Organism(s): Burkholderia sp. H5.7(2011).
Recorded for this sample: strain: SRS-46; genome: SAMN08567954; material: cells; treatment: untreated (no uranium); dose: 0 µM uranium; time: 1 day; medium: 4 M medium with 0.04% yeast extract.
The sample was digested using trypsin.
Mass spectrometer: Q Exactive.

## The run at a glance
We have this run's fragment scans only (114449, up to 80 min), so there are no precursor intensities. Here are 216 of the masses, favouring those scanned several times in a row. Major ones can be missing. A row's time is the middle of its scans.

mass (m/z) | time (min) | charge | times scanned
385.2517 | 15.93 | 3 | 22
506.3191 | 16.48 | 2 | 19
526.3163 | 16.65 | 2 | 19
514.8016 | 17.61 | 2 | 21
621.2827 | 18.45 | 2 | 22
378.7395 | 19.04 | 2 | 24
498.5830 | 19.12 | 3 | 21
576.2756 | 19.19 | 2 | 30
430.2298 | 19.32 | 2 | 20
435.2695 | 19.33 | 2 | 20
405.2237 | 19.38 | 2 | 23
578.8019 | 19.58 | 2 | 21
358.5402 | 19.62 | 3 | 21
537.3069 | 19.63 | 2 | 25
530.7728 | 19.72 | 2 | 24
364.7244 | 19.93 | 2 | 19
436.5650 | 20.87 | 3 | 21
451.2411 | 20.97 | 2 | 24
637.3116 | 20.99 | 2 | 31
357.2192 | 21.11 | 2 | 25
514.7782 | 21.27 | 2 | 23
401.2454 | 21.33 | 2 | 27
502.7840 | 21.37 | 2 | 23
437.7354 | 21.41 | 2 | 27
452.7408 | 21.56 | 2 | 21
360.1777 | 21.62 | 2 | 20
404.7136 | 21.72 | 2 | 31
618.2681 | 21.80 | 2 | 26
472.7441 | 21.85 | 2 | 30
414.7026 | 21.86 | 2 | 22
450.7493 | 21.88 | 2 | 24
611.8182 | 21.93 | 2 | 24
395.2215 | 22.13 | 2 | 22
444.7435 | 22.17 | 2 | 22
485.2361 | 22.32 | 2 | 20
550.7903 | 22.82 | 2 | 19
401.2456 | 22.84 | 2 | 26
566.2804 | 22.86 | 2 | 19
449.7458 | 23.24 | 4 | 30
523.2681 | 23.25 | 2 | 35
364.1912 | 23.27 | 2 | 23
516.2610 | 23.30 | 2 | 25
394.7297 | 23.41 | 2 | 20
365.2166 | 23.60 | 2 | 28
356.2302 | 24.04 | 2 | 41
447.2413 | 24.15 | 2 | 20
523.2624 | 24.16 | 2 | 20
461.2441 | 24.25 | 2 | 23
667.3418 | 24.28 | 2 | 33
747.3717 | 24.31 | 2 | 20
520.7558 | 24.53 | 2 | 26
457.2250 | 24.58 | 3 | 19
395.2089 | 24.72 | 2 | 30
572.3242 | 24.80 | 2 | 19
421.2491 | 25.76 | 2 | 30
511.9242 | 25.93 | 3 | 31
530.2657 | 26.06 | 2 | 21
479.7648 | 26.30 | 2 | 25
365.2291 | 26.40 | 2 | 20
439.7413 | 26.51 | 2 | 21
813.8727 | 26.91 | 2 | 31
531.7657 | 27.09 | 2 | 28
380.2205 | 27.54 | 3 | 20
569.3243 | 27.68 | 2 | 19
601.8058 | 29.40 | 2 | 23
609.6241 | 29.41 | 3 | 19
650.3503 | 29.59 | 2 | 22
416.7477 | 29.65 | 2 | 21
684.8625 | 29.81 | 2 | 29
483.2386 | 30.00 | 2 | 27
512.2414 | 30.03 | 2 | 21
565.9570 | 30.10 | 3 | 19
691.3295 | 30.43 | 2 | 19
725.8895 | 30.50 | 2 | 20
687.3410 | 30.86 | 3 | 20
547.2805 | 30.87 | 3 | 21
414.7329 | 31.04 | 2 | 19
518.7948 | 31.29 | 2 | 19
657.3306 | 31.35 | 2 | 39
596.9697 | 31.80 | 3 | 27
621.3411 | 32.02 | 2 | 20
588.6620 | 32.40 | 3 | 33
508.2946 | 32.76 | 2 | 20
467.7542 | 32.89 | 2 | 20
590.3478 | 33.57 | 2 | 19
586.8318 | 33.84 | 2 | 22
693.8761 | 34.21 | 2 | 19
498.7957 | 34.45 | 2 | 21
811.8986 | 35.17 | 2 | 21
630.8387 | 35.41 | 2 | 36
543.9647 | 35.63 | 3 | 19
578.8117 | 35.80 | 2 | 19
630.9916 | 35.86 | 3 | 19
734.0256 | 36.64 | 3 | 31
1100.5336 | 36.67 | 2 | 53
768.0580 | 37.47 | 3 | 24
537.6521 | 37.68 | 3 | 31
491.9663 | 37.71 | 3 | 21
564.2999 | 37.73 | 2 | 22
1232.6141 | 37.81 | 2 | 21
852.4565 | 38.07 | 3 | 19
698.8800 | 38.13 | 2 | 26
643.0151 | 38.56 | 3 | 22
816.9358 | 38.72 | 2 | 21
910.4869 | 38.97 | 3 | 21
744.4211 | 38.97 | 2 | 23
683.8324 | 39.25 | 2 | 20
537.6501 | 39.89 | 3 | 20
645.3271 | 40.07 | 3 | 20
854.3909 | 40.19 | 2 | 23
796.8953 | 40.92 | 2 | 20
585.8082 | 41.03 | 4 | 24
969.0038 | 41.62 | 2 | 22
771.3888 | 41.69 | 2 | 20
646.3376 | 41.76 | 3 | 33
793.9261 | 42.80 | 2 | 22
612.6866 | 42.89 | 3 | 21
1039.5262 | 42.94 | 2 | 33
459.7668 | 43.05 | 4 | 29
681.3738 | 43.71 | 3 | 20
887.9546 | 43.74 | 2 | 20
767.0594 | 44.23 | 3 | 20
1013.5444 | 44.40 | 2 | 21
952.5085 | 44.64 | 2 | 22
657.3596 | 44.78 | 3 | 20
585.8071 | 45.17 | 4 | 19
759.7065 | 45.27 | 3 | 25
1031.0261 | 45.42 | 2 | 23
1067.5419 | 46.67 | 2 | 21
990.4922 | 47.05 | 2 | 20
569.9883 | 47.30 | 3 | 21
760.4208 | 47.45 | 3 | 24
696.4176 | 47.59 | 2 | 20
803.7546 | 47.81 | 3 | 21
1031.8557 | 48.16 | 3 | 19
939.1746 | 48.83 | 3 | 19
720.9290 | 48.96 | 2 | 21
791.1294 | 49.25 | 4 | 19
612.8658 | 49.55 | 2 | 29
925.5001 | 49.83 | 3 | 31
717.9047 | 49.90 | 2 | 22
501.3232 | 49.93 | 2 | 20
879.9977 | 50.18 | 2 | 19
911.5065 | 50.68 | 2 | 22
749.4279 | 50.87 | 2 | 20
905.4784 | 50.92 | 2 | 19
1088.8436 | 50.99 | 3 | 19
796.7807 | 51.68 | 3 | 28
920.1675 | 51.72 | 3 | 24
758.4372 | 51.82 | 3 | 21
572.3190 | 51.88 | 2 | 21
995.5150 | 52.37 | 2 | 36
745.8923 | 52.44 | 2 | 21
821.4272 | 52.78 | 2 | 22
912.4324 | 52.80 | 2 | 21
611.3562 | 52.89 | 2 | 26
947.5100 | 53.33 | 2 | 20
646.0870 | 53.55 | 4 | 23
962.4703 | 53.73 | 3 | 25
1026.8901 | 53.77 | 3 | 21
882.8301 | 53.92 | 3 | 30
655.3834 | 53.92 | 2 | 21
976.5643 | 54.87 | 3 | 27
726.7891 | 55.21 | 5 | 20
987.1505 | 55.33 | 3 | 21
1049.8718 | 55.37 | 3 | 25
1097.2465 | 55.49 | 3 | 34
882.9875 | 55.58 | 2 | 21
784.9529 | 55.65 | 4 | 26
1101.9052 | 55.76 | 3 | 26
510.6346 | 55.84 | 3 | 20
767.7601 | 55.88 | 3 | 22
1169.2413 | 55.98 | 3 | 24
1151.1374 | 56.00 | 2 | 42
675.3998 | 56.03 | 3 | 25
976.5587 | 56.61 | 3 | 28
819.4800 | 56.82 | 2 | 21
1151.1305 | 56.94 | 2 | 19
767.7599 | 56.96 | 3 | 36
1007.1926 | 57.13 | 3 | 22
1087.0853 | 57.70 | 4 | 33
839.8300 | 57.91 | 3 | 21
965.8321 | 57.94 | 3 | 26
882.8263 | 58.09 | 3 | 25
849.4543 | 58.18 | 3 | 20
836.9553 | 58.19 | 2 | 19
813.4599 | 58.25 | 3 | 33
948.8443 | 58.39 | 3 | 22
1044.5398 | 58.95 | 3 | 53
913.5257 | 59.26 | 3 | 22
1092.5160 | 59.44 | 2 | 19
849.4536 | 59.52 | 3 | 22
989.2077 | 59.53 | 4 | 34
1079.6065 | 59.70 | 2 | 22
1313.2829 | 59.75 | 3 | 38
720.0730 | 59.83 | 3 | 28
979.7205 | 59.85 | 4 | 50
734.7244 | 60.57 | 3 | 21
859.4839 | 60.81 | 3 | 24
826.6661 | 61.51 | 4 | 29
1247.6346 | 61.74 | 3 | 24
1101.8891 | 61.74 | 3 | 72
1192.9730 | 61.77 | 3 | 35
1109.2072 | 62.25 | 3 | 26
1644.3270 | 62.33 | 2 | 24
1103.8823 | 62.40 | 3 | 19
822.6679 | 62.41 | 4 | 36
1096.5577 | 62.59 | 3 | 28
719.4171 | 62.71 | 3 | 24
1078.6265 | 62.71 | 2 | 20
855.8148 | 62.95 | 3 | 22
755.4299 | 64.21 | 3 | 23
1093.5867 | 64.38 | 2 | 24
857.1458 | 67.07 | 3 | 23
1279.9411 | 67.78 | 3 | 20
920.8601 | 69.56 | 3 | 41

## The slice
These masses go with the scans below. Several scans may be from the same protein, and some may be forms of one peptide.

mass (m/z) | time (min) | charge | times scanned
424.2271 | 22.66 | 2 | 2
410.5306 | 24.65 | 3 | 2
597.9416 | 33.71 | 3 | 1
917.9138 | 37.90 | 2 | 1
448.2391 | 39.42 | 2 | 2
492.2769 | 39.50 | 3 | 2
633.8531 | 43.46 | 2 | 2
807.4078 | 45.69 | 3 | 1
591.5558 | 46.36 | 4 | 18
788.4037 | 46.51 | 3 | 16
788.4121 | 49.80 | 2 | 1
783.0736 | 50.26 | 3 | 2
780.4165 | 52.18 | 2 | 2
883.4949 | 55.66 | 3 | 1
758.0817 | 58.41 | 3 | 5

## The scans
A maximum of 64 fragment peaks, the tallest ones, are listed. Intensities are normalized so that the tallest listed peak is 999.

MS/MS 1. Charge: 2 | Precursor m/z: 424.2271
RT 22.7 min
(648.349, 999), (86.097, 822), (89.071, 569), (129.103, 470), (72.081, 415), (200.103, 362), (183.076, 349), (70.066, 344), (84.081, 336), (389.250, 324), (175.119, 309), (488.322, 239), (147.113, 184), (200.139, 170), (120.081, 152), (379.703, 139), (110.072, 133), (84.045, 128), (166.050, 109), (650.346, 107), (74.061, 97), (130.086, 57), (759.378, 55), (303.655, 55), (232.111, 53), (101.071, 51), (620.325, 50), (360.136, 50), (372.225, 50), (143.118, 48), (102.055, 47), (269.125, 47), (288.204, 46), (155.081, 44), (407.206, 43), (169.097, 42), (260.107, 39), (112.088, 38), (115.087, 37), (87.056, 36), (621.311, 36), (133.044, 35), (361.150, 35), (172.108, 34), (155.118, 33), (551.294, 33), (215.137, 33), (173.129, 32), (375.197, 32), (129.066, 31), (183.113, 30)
Candidate: AQC(cam)VTLR [99%]
Source protein: DUF1488 domain-containing protein (WL73_29805, A0A119MV07, Burkholderia ubonensis)
Fragment matches: {"y5": 648.349, "Imm-L/I": 86.097, "Imm-V": 72.081, "b2": 200.103, "b2-NH3": 183.076, "y3": 389.250, "y1": 175.119, "y4": 488.322, "y6-H2O++": 379.703, "Imm-Q-NH3": 84.045, "Imm-T": 74.061, "y6-NH3": 759.378, "internal C(cam)V-CO": 232.111, "Imm-Q": 101.071, "b3": 360.136, "y3-NH3": 372.225, "y2": 288.204, "internal C(cam)V": 260.107, "Imm-R-NH3": 112.088, "Imm-C(cam)": 133.044, "a2": 172.108, "internal TL": 215.137}

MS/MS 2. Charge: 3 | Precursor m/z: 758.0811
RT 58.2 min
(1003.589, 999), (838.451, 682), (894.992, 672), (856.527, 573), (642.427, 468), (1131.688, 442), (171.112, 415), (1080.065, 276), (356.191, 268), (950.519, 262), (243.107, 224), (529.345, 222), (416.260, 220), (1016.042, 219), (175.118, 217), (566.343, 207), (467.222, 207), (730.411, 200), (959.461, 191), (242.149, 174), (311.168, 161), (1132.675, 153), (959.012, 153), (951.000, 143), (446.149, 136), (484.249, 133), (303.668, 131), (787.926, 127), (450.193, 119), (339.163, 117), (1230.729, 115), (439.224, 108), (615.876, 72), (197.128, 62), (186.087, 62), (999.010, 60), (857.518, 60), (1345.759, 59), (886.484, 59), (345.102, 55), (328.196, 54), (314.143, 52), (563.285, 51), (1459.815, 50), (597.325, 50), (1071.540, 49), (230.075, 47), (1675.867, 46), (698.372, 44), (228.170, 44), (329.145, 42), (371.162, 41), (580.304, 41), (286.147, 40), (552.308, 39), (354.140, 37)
Candidate: no reliable match

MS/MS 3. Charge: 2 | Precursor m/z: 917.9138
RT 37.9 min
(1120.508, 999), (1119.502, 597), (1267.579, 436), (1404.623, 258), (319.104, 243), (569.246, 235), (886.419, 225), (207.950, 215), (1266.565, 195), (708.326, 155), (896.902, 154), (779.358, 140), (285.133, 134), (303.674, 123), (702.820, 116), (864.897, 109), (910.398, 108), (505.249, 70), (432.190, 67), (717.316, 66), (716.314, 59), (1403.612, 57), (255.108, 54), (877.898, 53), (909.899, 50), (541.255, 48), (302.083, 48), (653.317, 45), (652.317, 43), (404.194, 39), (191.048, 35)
Candidate: (carb)-M(ox)QIHFPNEAPEYSGR [85%]
Source protein: DUF1488 domain-containing protein (WL73_29805, A0A119MV07, Burkholderia ubonensis)
Fragment matches: {"y10": 1119.502, "b2": 319.104, "b4": 569.246, "y11": 1266.565, "y6": 708.326, "y7": 779.358, "b4-CH4SO": 505.249, "b3": 432.190, "b5": 716.314, "y12": 1403.612, "b2-CH4SO": 255.108, "a4": 541.255, "b2-NH3": 302.083, "b5-CH4SO": 652.317, "a3": 404.194, "b1": 191.048}

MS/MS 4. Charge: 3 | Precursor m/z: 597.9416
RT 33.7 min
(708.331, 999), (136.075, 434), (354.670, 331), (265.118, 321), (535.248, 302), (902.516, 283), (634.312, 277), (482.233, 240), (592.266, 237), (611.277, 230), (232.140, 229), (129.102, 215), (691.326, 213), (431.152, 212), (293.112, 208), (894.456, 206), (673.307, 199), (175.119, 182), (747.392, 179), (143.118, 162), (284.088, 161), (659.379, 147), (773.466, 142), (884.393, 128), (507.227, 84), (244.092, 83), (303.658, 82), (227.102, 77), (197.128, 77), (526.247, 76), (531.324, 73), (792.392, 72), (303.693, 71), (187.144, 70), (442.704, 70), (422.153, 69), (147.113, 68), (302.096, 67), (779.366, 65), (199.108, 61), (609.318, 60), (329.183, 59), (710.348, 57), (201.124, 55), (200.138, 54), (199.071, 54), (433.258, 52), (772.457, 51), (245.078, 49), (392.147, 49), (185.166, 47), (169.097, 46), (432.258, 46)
Relative to scan 3, this peptide measures about 43.01 Da lighter. Shared peaks include scan 3's y6 and y7. Shifted by that mass: that scan's b4 to 526.247, b5 to 673.307.
Candidate: M(ox)QIHFPNEAPEYSGR [99%]
Source protein: DUF1488 domain-containing protein (WL73_29805, A0A119MV07, Burkholderia ubonensis)
Fragment matches: {"y6": 708.331, "Imm-Y": 136.075, "y6++": 354.670, "y4": 482.233, "prec-NH3+++": 592.266, "y5": 611.277, "y2": 232.140, "b5": 673.307, "y1": 175.119, "b8++": 507.227, "internal NE": 244.092, "internal PE": 227.102, "b4": 526.247, "b7++": 442.704, "y7": 779.366, "internal PE-CO": 199.108, "internal AP": 169.097}
Looks chimeric with: YEELQVTVGR (2+, m/z 597.31): b2 293.112, b3 422.153, y4 432.258, y5 531.324, y6 659.379

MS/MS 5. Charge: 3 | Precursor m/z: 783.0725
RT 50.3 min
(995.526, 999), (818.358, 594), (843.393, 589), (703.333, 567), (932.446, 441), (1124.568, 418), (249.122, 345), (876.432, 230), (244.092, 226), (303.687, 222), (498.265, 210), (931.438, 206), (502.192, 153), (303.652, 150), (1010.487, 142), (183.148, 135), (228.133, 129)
Candidate: SHDFLTAAPLAVEPSTGEVHLR [60%]
Source protein: a variant or close relative of Large ribosomal subunit protein bL32 (rpmF, A0A0J5WJV6, Burkholderia cepacia), if the peptide is right
Fragment matches: {"y9": 995.526, "b8": 843.393, "b11": 1124.568, "y9++": 498.265}

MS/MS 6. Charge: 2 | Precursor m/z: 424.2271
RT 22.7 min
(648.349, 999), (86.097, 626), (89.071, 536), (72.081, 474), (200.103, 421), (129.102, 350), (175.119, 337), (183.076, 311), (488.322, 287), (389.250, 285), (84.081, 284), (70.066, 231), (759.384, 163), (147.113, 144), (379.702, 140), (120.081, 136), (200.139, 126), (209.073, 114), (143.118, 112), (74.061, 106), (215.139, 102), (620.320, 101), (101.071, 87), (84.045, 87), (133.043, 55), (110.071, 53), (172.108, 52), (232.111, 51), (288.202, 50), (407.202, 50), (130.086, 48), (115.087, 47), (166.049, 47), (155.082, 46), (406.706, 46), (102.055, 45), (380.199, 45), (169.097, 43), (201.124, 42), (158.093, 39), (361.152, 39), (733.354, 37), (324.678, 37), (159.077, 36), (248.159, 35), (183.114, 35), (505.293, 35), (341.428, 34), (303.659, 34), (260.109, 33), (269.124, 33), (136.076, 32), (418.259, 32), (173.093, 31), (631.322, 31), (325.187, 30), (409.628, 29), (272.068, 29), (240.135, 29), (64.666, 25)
The same precursor as scan 1 and at about the same time. The peaks in common include that scan's b2, y1, y2, y3, y4 and y5.
Candidate: AQC(cam)VTLR [99%]
Source protein: DUF1488 domain-containing protein (WL73_29805, A0A119MV07, Burkholderia ubonensis)
Fragment matches: {"y5": 648.349, "Imm-L/I": 86.097, "Imm-V": 72.081, "b2": 200.103, "y1": 175.119, "b2-NH3": 183.076, "y4": 488.322, "y3": 389.250, "y6-NH3": 759.384, "y6-H2O++": 379.702, "Imm-T": 74.061, "internal TL": 215.139, "Imm-Q": 101.071, "Imm-Q-NH3": 84.045, "Imm-C(cam)": 133.043, "a2": 172.108, "y2": 288.202, "internal VT": 201.124, "y1-NH3": 158.093, "internal C(cam)VT": 361.152, "y5++": 324.678, "internal VT-H2O": 183.114, "y5-NH3": 631.322}

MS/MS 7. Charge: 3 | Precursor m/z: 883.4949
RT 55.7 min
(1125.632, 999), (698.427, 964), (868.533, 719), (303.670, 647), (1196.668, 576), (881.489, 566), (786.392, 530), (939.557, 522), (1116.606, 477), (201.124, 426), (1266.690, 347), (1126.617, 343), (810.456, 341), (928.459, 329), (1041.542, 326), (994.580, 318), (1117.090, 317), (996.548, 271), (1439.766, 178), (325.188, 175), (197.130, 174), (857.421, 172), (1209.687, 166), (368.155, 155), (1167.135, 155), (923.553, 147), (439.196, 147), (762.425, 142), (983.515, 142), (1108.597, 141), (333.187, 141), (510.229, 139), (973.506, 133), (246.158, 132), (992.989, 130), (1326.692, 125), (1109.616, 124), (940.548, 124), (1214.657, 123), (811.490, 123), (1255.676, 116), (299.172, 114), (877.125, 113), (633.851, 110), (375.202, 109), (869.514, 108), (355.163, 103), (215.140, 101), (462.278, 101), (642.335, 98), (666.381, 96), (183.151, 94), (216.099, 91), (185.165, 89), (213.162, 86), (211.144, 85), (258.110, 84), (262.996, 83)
Candidate: MRPVGVVALASQGWAGEAGLPLLEAR [90%]
Source protein: a variant or close relative of Probable septum site-determining protein MinC (minC, A0AA89CHB4, Burkholderia cepacia)
Fragment matches: {"y11": 1125.632, "y6": 698.427, "y8": 868.533, "y12": 1196.668, "y9": 939.557, "b13": 1266.690, "b8": 810.456, "b10": 994.580, "y20-NH3++": 996.548, "y14": 1439.766, "internal PV": 197.130, "b12": 1209.687, "b9": 923.553, "b15++": 762.425, "y11-NH3": 1108.597, "y2": 246.158, "y7": 811.490, "b13++": 633.851, "y3": 375.202, "b9++": 462.278, "internal LP-CO": 183.151, "internal SQ": 216.099, "internal LP": 211.144, "internal AGE": 258.110}

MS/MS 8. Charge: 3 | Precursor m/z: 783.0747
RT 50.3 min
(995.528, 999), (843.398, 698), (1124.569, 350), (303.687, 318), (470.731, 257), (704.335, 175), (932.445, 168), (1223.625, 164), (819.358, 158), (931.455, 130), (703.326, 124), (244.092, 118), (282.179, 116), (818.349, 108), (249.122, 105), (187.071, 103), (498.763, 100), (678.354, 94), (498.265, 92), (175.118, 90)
Candidate: SHDFLTAAPLAVEPSTGEVHLR [90%]
Source protein: a variant or close relative of Large ribosomal subunit protein bL32 (rpmF, A0A0J5WJV6, Burkholderia cepacia)
Fragment matches: {"y9": 995.528, "b8": 843.398, "b11": 1124.569, "b9++": 470.731, "b12": 1223.625, "internal APL": 282.179, "internal GE": 187.071, "y9++ isotope": 498.763, "y9++": 498.265, "y1": 175.118}

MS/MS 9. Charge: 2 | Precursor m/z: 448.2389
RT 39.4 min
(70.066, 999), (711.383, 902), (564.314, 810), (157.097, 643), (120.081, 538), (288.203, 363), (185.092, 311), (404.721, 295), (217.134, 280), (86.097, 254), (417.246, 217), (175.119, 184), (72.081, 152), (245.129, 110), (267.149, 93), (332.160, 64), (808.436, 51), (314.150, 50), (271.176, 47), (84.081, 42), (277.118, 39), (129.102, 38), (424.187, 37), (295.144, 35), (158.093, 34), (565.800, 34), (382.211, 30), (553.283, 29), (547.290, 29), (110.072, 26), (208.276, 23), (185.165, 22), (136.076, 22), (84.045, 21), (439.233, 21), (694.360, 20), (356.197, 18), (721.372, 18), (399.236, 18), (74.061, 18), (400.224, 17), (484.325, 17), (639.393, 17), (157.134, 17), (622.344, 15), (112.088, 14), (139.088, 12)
Candidate: SPFFELR [99%]
Source protein: Probable septum site-determining protein MinC (minC, A0AA89CHB4, Burkholderia cepacia)
Fragment matches: {"Imm-P": 70.066, "y5": 711.383, "y4": 564.314, "a2": 157.097, "Imm-F": 120.081, "y2": 288.203, "b2": 185.092, "y6++": 404.721, "internal PF-CO": 217.134, "Imm-L/I": 86.097, "y3": 417.246, "y1": 175.119, "internal PF": 245.129, "internal FF-CO": 267.149, "b3": 332.160, "y6": 808.436, "b3-H2O": 314.150, "y2-NH3": 271.176, "internal FE": 277.118, "internal FFE": 424.187, "internal FF": 295.144, "y1-NH3": 158.093, "y4-NH3": 547.290, "Imm-E-H2O": 84.045, "prec-H2O++": 439.233, "y5-NH3": 694.360, "y5++": 356.197, "y3-H2O": 399.236, "y3-NH3": 400.224, "Imm-R-NH3": 112.088}

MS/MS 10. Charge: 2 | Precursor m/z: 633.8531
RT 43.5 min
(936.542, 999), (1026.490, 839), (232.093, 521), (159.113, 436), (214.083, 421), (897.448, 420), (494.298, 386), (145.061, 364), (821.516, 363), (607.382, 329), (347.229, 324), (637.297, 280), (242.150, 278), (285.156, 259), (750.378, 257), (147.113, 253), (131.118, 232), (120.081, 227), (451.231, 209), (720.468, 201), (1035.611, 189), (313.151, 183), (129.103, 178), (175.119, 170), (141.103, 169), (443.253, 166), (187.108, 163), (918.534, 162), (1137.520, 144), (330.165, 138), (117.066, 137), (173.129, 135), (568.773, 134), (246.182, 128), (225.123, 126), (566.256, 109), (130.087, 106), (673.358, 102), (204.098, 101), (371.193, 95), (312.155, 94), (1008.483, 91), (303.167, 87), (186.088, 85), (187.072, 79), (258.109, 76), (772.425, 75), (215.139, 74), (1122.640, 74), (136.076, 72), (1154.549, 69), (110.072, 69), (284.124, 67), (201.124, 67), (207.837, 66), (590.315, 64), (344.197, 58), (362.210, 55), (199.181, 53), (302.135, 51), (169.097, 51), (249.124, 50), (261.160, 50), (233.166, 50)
Candidate: SGSVDTLLFTVK [99%]
Source protein: Probable septum site-determining protein MinC (minC, A0AA89CHB4, Burkholderia cepacia)
Fragment matches: {"y8": 936.542, "b3": 232.093, "internal SV-CO": 159.113, "b3-H2O": 214.083, "y4": 494.298, "b2": 145.061, "y7": 821.516, "y5": 607.382, "y3": 347.229, "y1": 147.113, "Imm-F": 120.081, "y6": 720.468, "y9": 1035.611, "b4-H2O": 313.151, "y1-H2O": 129.103, "internal DTLL": 443.253, "internal SV": 187.108, "y8-H2O": 918.534, "internal DTL": 330.165, "a2": 117.066, "internal TV-CO": 173.129, "y2": 246.182, "y1-NH3": 130.087, "a3": 204.098, "internal DTL-H2O": 312.155, "internal TL": 215.139, "y10": 1122.640, "internal SVD-H2O": 284.124, "internal TV": 201.124, "internal LFT-H2O": 344.197, "internal LFT": 362.210, "internal SVD": 302.135, "internal SV-H2O": 169.097, "internal FT": 249.124, "internal LF": 261.160, "internal LF-CO": 233.166}

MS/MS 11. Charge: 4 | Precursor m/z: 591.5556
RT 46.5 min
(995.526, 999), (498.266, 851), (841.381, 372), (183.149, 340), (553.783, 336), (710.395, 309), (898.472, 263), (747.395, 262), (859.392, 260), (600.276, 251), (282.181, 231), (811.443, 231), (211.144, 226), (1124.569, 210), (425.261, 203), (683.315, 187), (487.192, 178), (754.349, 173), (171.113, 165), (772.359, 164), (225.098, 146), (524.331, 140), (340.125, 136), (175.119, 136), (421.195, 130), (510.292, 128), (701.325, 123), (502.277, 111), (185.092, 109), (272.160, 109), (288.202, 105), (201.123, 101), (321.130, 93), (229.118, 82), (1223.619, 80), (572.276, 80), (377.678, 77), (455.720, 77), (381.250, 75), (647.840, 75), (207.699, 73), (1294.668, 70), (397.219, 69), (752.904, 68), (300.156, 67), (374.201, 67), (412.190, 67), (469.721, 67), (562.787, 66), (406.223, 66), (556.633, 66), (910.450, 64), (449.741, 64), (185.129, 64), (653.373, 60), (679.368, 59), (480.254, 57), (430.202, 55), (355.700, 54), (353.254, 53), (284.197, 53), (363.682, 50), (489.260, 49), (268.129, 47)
Candidate: SHDFLTASPLAVEPSTGEVHLR [99%]
Source protein: Large ribosomal subunit protein bL32 (rpmF, A0A0J5WJV6, Burkholderia cepacia)
Fragment matches: {"y9": 995.526, "y9++": 498.266, "b8-H2O": 841.381, "internal PL-CO": 183.149, "y10-H2O++": 553.783, "y6": 710.395, "y8": 898.472, "b8": 859.392, "b5": 600.276, "internal PLA": 282.181, "y7": 811.443, "internal PL": 211.144, "y10": 1124.569, "y3": 425.261, "b6-H2O": 683.315, "b4": 487.192, "b7-H2O": 754.349, "internal AV": 171.113, "b7": 772.359, "b2": 225.098, "y4": 524.331, "b3": 340.125, "y1": 175.119, "b8-H2O++": 421.195, "internal PLAVE": 510.292, "b6": 701.325, "y14+++": 502.277, "internal SP": 185.092, "y2": 288.202, "internal VE-CO": 201.123, "internal VE": 229.118, "b7-H2O++": 377.678, "internal PLAV": 381.250, "y12++": 647.840, "y12": 1294.668, "y7-H2O++": 397.219, "y14++": 752.904, "internal AVE": 300.156, "b9-H2O++": 469.721, "y10++": 562.787, "y7++": 406.223, "y8++": 449.741, "internal LA": 185.129, "y5": 653.373, "b8++": 430.202, "y6++": 355.700, "internal LAV": 284.197, "y9-H2O++": 489.260}

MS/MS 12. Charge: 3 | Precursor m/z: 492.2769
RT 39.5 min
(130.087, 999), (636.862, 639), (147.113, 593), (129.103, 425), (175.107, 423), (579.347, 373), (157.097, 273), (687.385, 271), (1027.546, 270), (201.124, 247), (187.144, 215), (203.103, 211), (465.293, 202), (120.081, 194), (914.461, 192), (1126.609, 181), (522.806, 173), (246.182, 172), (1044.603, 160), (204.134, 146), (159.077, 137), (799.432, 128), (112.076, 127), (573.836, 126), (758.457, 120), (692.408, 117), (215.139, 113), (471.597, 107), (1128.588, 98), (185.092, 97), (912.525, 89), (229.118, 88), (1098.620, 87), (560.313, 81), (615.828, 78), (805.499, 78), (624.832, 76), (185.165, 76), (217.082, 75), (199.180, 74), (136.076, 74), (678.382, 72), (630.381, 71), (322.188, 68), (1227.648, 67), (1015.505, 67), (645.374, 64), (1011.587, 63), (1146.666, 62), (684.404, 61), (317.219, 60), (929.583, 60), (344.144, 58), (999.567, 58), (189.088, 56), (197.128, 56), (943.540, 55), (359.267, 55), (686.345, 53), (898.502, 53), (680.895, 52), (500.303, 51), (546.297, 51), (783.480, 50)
Candidate: TTDLDALRTELVK [99%]
Source protein: Probable septum site-determining protein MinC (minC, A0AA89CHB4, Burkholderia cepacia)
Fragment matches: {"y1-NH3": 130.087, "y11++": 636.862, "y1": 147.113, "y1-H2O": 129.103, "a2": 175.107, "y10++": 579.347, "y12++": 687.385, "internal DL-CO": 201.124, "b2": 203.103, "y8++": 465.293, "y9++": 522.806, "y2": 246.182, "y9": 1044.603, "b2-H2O": 185.092, "internal DL": 229.118, "internal TD": 217.082, "y12-H2O++": 678.382, "y8": 929.583, "internal DLD": 344.144, "internal TD-CO": 189.088, "y3": 359.267}

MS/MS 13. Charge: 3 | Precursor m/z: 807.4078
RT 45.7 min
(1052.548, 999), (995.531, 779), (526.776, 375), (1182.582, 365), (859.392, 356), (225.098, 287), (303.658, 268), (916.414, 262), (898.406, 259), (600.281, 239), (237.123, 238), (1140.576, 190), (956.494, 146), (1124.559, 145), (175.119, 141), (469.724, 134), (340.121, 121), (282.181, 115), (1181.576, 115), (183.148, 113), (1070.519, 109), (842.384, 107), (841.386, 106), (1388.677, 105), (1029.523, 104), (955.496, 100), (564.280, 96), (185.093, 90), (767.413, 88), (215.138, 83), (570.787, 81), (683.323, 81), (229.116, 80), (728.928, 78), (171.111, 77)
Candidate: SHDFLTASPLAVEPSTGEVH(cam)LR [25%]; alternatively SHDFLTASPLAVEPSTGE(cam)VHLR [15%]
These differ only in where the modification sits.
Source protein: Large ribosomal subunit protein bL32 (rpmF, A0A0J5WJV6, Burkholderia cepacia), if the peptide is right
Fragment matches, taking the likeliest candidate: {"y9": 1052.548, "y9++": 526.776, "b8": 859.392, "b2": 225.098, "b5": 600.281, "b11": 1140.576, "y1": 175.119, "b9-H2O++": 469.724, "b3": 340.121, "internal PLA": 282.181, "y10": 1181.576, "b8-H2O isotope": 842.384, "b8-H2O": 841.386, "y8": 955.496, "internal SP": 185.093, "y6": 767.413, "internal LT": 215.138, "b11++": 570.787, "b6-H2O": 683.323, "internal VE": 229.116, "internal AV": 171.111}

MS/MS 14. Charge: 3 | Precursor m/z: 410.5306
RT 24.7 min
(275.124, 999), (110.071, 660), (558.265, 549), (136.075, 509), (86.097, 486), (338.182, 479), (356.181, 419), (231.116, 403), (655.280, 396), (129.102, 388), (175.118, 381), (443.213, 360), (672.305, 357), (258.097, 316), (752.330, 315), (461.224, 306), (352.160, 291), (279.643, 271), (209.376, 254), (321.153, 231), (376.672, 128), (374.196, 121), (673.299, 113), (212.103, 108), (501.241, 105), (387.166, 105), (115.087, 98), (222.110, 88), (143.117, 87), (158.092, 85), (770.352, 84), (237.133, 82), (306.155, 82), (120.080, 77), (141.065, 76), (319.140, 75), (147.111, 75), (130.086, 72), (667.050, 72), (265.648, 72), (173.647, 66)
Candidate: HHVSPNGYYR [99%]
Source protein: Large ribosomal subunit protein bL32 (rpmF, A0A0J5WJV6, Burkholderia cepacia)
Fragment matches: {"b2": 275.124, "Imm-H": 110.071, "y4": 558.265, "Imm-Y": 136.075, "y2": 338.182, "b3-H2O": 356.181, "b4++": 231.116, "y5-NH3": 655.280, "y1": 175.118, "b4-H2O": 443.213, "y5": 672.305, "y6-NH3": 752.330, "b4": 461.224, "b5++": 279.643, "y2-NH3": 321.153, "y6-NH3++": 376.672, "b3": 374.196, "internal PN": 212.103, "y3": 501.241, "b4-H2O++": 222.110, "y1-NH3": 158.092, "internal HV": 237.133}

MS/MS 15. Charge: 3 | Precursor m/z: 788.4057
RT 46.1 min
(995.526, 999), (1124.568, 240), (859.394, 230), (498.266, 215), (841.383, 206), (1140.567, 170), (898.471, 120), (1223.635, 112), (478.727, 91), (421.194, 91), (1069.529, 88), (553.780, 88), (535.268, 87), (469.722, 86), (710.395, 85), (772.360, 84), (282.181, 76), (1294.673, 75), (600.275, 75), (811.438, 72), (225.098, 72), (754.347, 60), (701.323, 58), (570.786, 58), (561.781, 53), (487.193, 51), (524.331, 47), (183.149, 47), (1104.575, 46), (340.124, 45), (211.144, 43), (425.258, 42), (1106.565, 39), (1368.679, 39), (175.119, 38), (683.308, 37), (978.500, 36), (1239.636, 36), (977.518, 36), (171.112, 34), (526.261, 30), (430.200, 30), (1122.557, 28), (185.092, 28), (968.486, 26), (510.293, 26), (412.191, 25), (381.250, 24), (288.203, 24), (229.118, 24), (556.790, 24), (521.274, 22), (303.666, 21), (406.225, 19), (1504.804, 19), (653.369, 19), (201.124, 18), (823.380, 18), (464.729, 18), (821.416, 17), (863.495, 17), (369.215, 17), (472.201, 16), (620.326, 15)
The same neutral mass as scan 11, in a different charge state and at about the same time. Recurring here: that scan's y6, y7, y7++, y8, y9, y9++, y10 and y12.
Candidate: SHDFLTASPLAVEPSTGEVHLR [99%]
Source protein: Large ribosomal subunit protein bL32 (rpmF, A0A0J5WJV6, Burkholderia cepacia)
Fragment matches: {"y9": 995.526, "y10": 1124.568, "b8": 859.394, "y9++": 498.266, "b8-H2O": 841.383, "b11": 1140.567, "y8": 898.471, "y11": 1223.635, "b9++": 478.727, "b8-H2O++": 421.194, "b10": 1069.529, "y10-H2O++": 553.780, "b10++": 535.268, "b9-H2O++": 469.722, "y6": 710.395, "b7": 772.360, "internal PLA": 282.181, "y12": 1294.673, "b5": 600.275, "y7": 811.438, "b2": 225.098, "b7-H2O": 754.347, "b6": 701.323, "b11++": 570.786, "b11-H2O++": 561.781, "b4": 487.193, "y4": 524.331, "internal PL-CO": 183.149, "b3": 340.124, "internal PL": 211.144, "y3": 425.258, "y10-H2O": 1106.565, "b13": 1368.679, "y1": 175.119, "b6-H2O": 683.308, "y9-NH3": 978.500, "b12": 1239.636, "y9-H2O": 977.518, "internal AV": 171.112, "b10-H2O++": 526.261, "b8++": 430.200, "b11-H2O": 1122.557, "internal SP": 185.092, "internal PLAVE": 510.293, "internal PLAV": 381.250, "y2": 288.203, "internal VE": 229.118, "y7++": 406.225, "y14": 1504.804, "y5": 653.369, "internal VE-CO": 201.124, "internal ASPL": 369.215, "internal PSTGE": 472.201, "b12++": 620.326}

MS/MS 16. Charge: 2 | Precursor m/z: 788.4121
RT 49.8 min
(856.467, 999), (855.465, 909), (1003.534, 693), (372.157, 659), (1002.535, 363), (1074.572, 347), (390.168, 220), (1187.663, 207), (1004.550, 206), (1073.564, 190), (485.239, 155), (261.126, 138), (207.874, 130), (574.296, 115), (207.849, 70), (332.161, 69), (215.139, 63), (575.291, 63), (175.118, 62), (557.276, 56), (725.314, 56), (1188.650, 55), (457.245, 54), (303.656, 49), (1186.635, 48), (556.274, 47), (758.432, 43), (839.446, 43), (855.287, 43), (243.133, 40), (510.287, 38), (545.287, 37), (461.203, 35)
Candidate: ELM(ox)LAFPALVNGER [99%]
Source protein: DUF1488 domain-containing protein (WL73_29805, A0A119MV07, Burkholderia ubonensis)
Fragment matches: {"y8 isotope": 856.467, "y8": 855.465, "b3-H2O": 372.157, "b9": 1002.535, "b3": 390.168, "y10": 1073.564, "b4-H2O": 485.239, "internal LM(ox)": 261.126, "b5": 574.296, "internal M(ox)LA": 332.161, "a2": 215.139, "y1": 175.118, "y5-NH3": 557.276, "y11": 1186.635, "b5-H2O": 556.274, "b2": 243.133, "b5-CH4SO": 510.287}

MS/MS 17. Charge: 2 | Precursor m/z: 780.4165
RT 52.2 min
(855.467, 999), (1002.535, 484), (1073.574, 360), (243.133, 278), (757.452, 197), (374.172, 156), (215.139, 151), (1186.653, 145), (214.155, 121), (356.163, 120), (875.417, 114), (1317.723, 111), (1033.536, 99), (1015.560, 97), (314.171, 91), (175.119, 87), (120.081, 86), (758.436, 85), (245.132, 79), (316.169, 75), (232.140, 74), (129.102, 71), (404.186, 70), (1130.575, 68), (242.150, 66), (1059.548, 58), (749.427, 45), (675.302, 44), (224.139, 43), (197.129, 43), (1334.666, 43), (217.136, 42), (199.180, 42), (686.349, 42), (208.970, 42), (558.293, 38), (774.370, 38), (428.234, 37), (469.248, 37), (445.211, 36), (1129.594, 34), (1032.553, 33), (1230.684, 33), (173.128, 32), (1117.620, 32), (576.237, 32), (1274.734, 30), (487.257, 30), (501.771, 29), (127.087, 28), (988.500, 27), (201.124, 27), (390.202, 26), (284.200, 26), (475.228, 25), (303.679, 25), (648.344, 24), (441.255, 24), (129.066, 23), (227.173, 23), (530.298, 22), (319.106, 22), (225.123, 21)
Relative to scan 16, this peptide measures about 15.99 Da lighter. Shared peaks include that scan's b2, y1, y8, y10 and y11. Moved by the same mass: scan 16's b3 to 374.172, b5 to 558.293.
Candidate: ELMLAFPALVNGER [99%]
Source protein: DUF1488 domain-containing protein (WL73_29805, A0A119MV07, Burkholderia ubonensis)
Fragment matches: {"y8": 855.467, "y9": 1002.535, "y10": 1073.574, "b2": 243.133, "b3": 374.172, "a2": 215.139, "y11": 1186.653, "b3-H2O": 356.163, "y1": 175.119, "Imm-F": 120.081, "internal LM": 245.132, "internal MLA": 316.169, "internal LM-CO": 217.136, "b5": 558.293, "y8++": 428.234, "b4-H2O": 469.248, "b4": 487.257, "y9++": 501.771, "y4": 475.228, "a5": 530.298, "b2-H2O": 225.123}
Looks chimeric with: ILGFAALTVVGDGDGR (2+, m/z 780.92): b2 227.173, y2 232.140, y4 404.186, y6 576.237, y7 675.302, y8 774.370, y9 875.417, y10 988.500, y11 1059.548, y12 1130.575, y14 1334.666

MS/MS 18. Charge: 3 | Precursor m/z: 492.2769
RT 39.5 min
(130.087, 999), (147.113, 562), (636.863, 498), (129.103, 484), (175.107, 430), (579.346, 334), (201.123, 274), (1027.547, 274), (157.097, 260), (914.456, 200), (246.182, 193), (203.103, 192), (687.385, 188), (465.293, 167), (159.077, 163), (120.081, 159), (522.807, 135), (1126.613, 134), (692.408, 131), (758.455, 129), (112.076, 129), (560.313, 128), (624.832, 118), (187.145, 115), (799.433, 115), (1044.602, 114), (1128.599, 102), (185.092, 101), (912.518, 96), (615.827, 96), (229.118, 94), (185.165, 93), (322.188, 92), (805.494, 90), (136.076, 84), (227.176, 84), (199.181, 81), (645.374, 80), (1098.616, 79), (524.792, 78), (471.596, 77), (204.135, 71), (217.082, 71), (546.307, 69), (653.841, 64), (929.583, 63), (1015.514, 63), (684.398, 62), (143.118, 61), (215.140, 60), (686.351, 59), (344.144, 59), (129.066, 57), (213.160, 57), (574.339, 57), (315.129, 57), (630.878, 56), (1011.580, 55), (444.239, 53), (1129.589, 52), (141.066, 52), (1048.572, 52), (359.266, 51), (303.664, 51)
The same precursor as scan 12 and at about the same time. Recurring here: that scan's y3, y8, y8++, y9, y9++, y10++, y11++ and y12++.
Candidate: TTDLDALRTELVK [99%]
Source protein: Probable septum site-determining protein MinC (minC, A0AA89CHB4, Burkholderia cepacia)
Fragment matches: {"y1-NH3": 130.087, "y1": 147.113, "y11++": 636.863, "y1-H2O": 129.103, "a2": 175.107, "y10++": 579.346, "internal DL-CO": 201.123, "y2": 246.182, "b2": 203.103, "y12++": 687.385, "y8++": 465.293, "y9++": 522.807, "y9": 1044.602, "b2-H2O": 185.092, "internal DL": 229.118, "internal LV-CO": 185.165, "internal TD": 217.082, "y8": 929.583, "internal DLD": 344.144, "internal LV": 213.160, "y3": 359.266}

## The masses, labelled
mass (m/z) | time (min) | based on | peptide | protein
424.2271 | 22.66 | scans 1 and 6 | AQC(cam)VTLR | DUF1488 domain-containing protein (A0A119MV07)
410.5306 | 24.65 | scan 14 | HHVSPNGYYR | rpmF
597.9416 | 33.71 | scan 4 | M(ox)QIHFPNEAPEYSGR | DUF1488 domain-containing protein (A0A119MV07)
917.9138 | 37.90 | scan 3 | (carb)-M(ox)QIHFPNEAPEYSGR | DUF1488 domain-containing protein (A0A119MV07)
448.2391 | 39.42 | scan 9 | SPFFELR | minC
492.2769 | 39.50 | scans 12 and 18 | TTDLDALRTELVK | minC
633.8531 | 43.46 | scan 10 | SGSVDTLLFTVK | minC
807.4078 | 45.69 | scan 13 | SHDFLTASPLAVEPSTGEVH(cam)LR (only a guess) | rpmF, if the peptide is right
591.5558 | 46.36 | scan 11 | SHDFLTASPLAVEPSTGEVHLR | rpmF
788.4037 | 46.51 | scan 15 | SHDFLTASPLAVEPSTGEVHLR | rpmF
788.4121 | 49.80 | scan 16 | ELM(ox)LAFPALVNGER | DUF1488 domain-containing protein (A0A119MV07)
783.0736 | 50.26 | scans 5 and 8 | SHDFLTAAPLAVEPSTGEVHLR | a variant or close relative of rpmF
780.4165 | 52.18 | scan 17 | ELMLAFPALVNGER | DUF1488 domain-containing protein (A0A119MV07)
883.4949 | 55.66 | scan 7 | MRPVGVVALASQGWAGEAGLPLLEAR | a variant or close relative of minC
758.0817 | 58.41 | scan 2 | not assigned | -

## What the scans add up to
- Scans 1, 3, 4, 6, 16 and 17: 3 peptides of DUF1488 domain-containing protein (WL73_29805, A0A119MV07, Burkholderia ubonensis). These scans cover residues 1-29 and 77-83 of its 95 residues.
- Scans 7, 9, 10, 12 and 18: 4 peptides of Probable septum site-determining protein MinC (minC, A0AA89CHB4, Burkholderia cepacia) or of its close relatives.
- Scans 8, 11, 14 and 15: 3 peptides of Large ribosomal subunit protein bL32 (rpmF, A0A0J5WJV6, Burkholderia cepacia) or of its close relatives. Scans 5 and 13 may belong here too.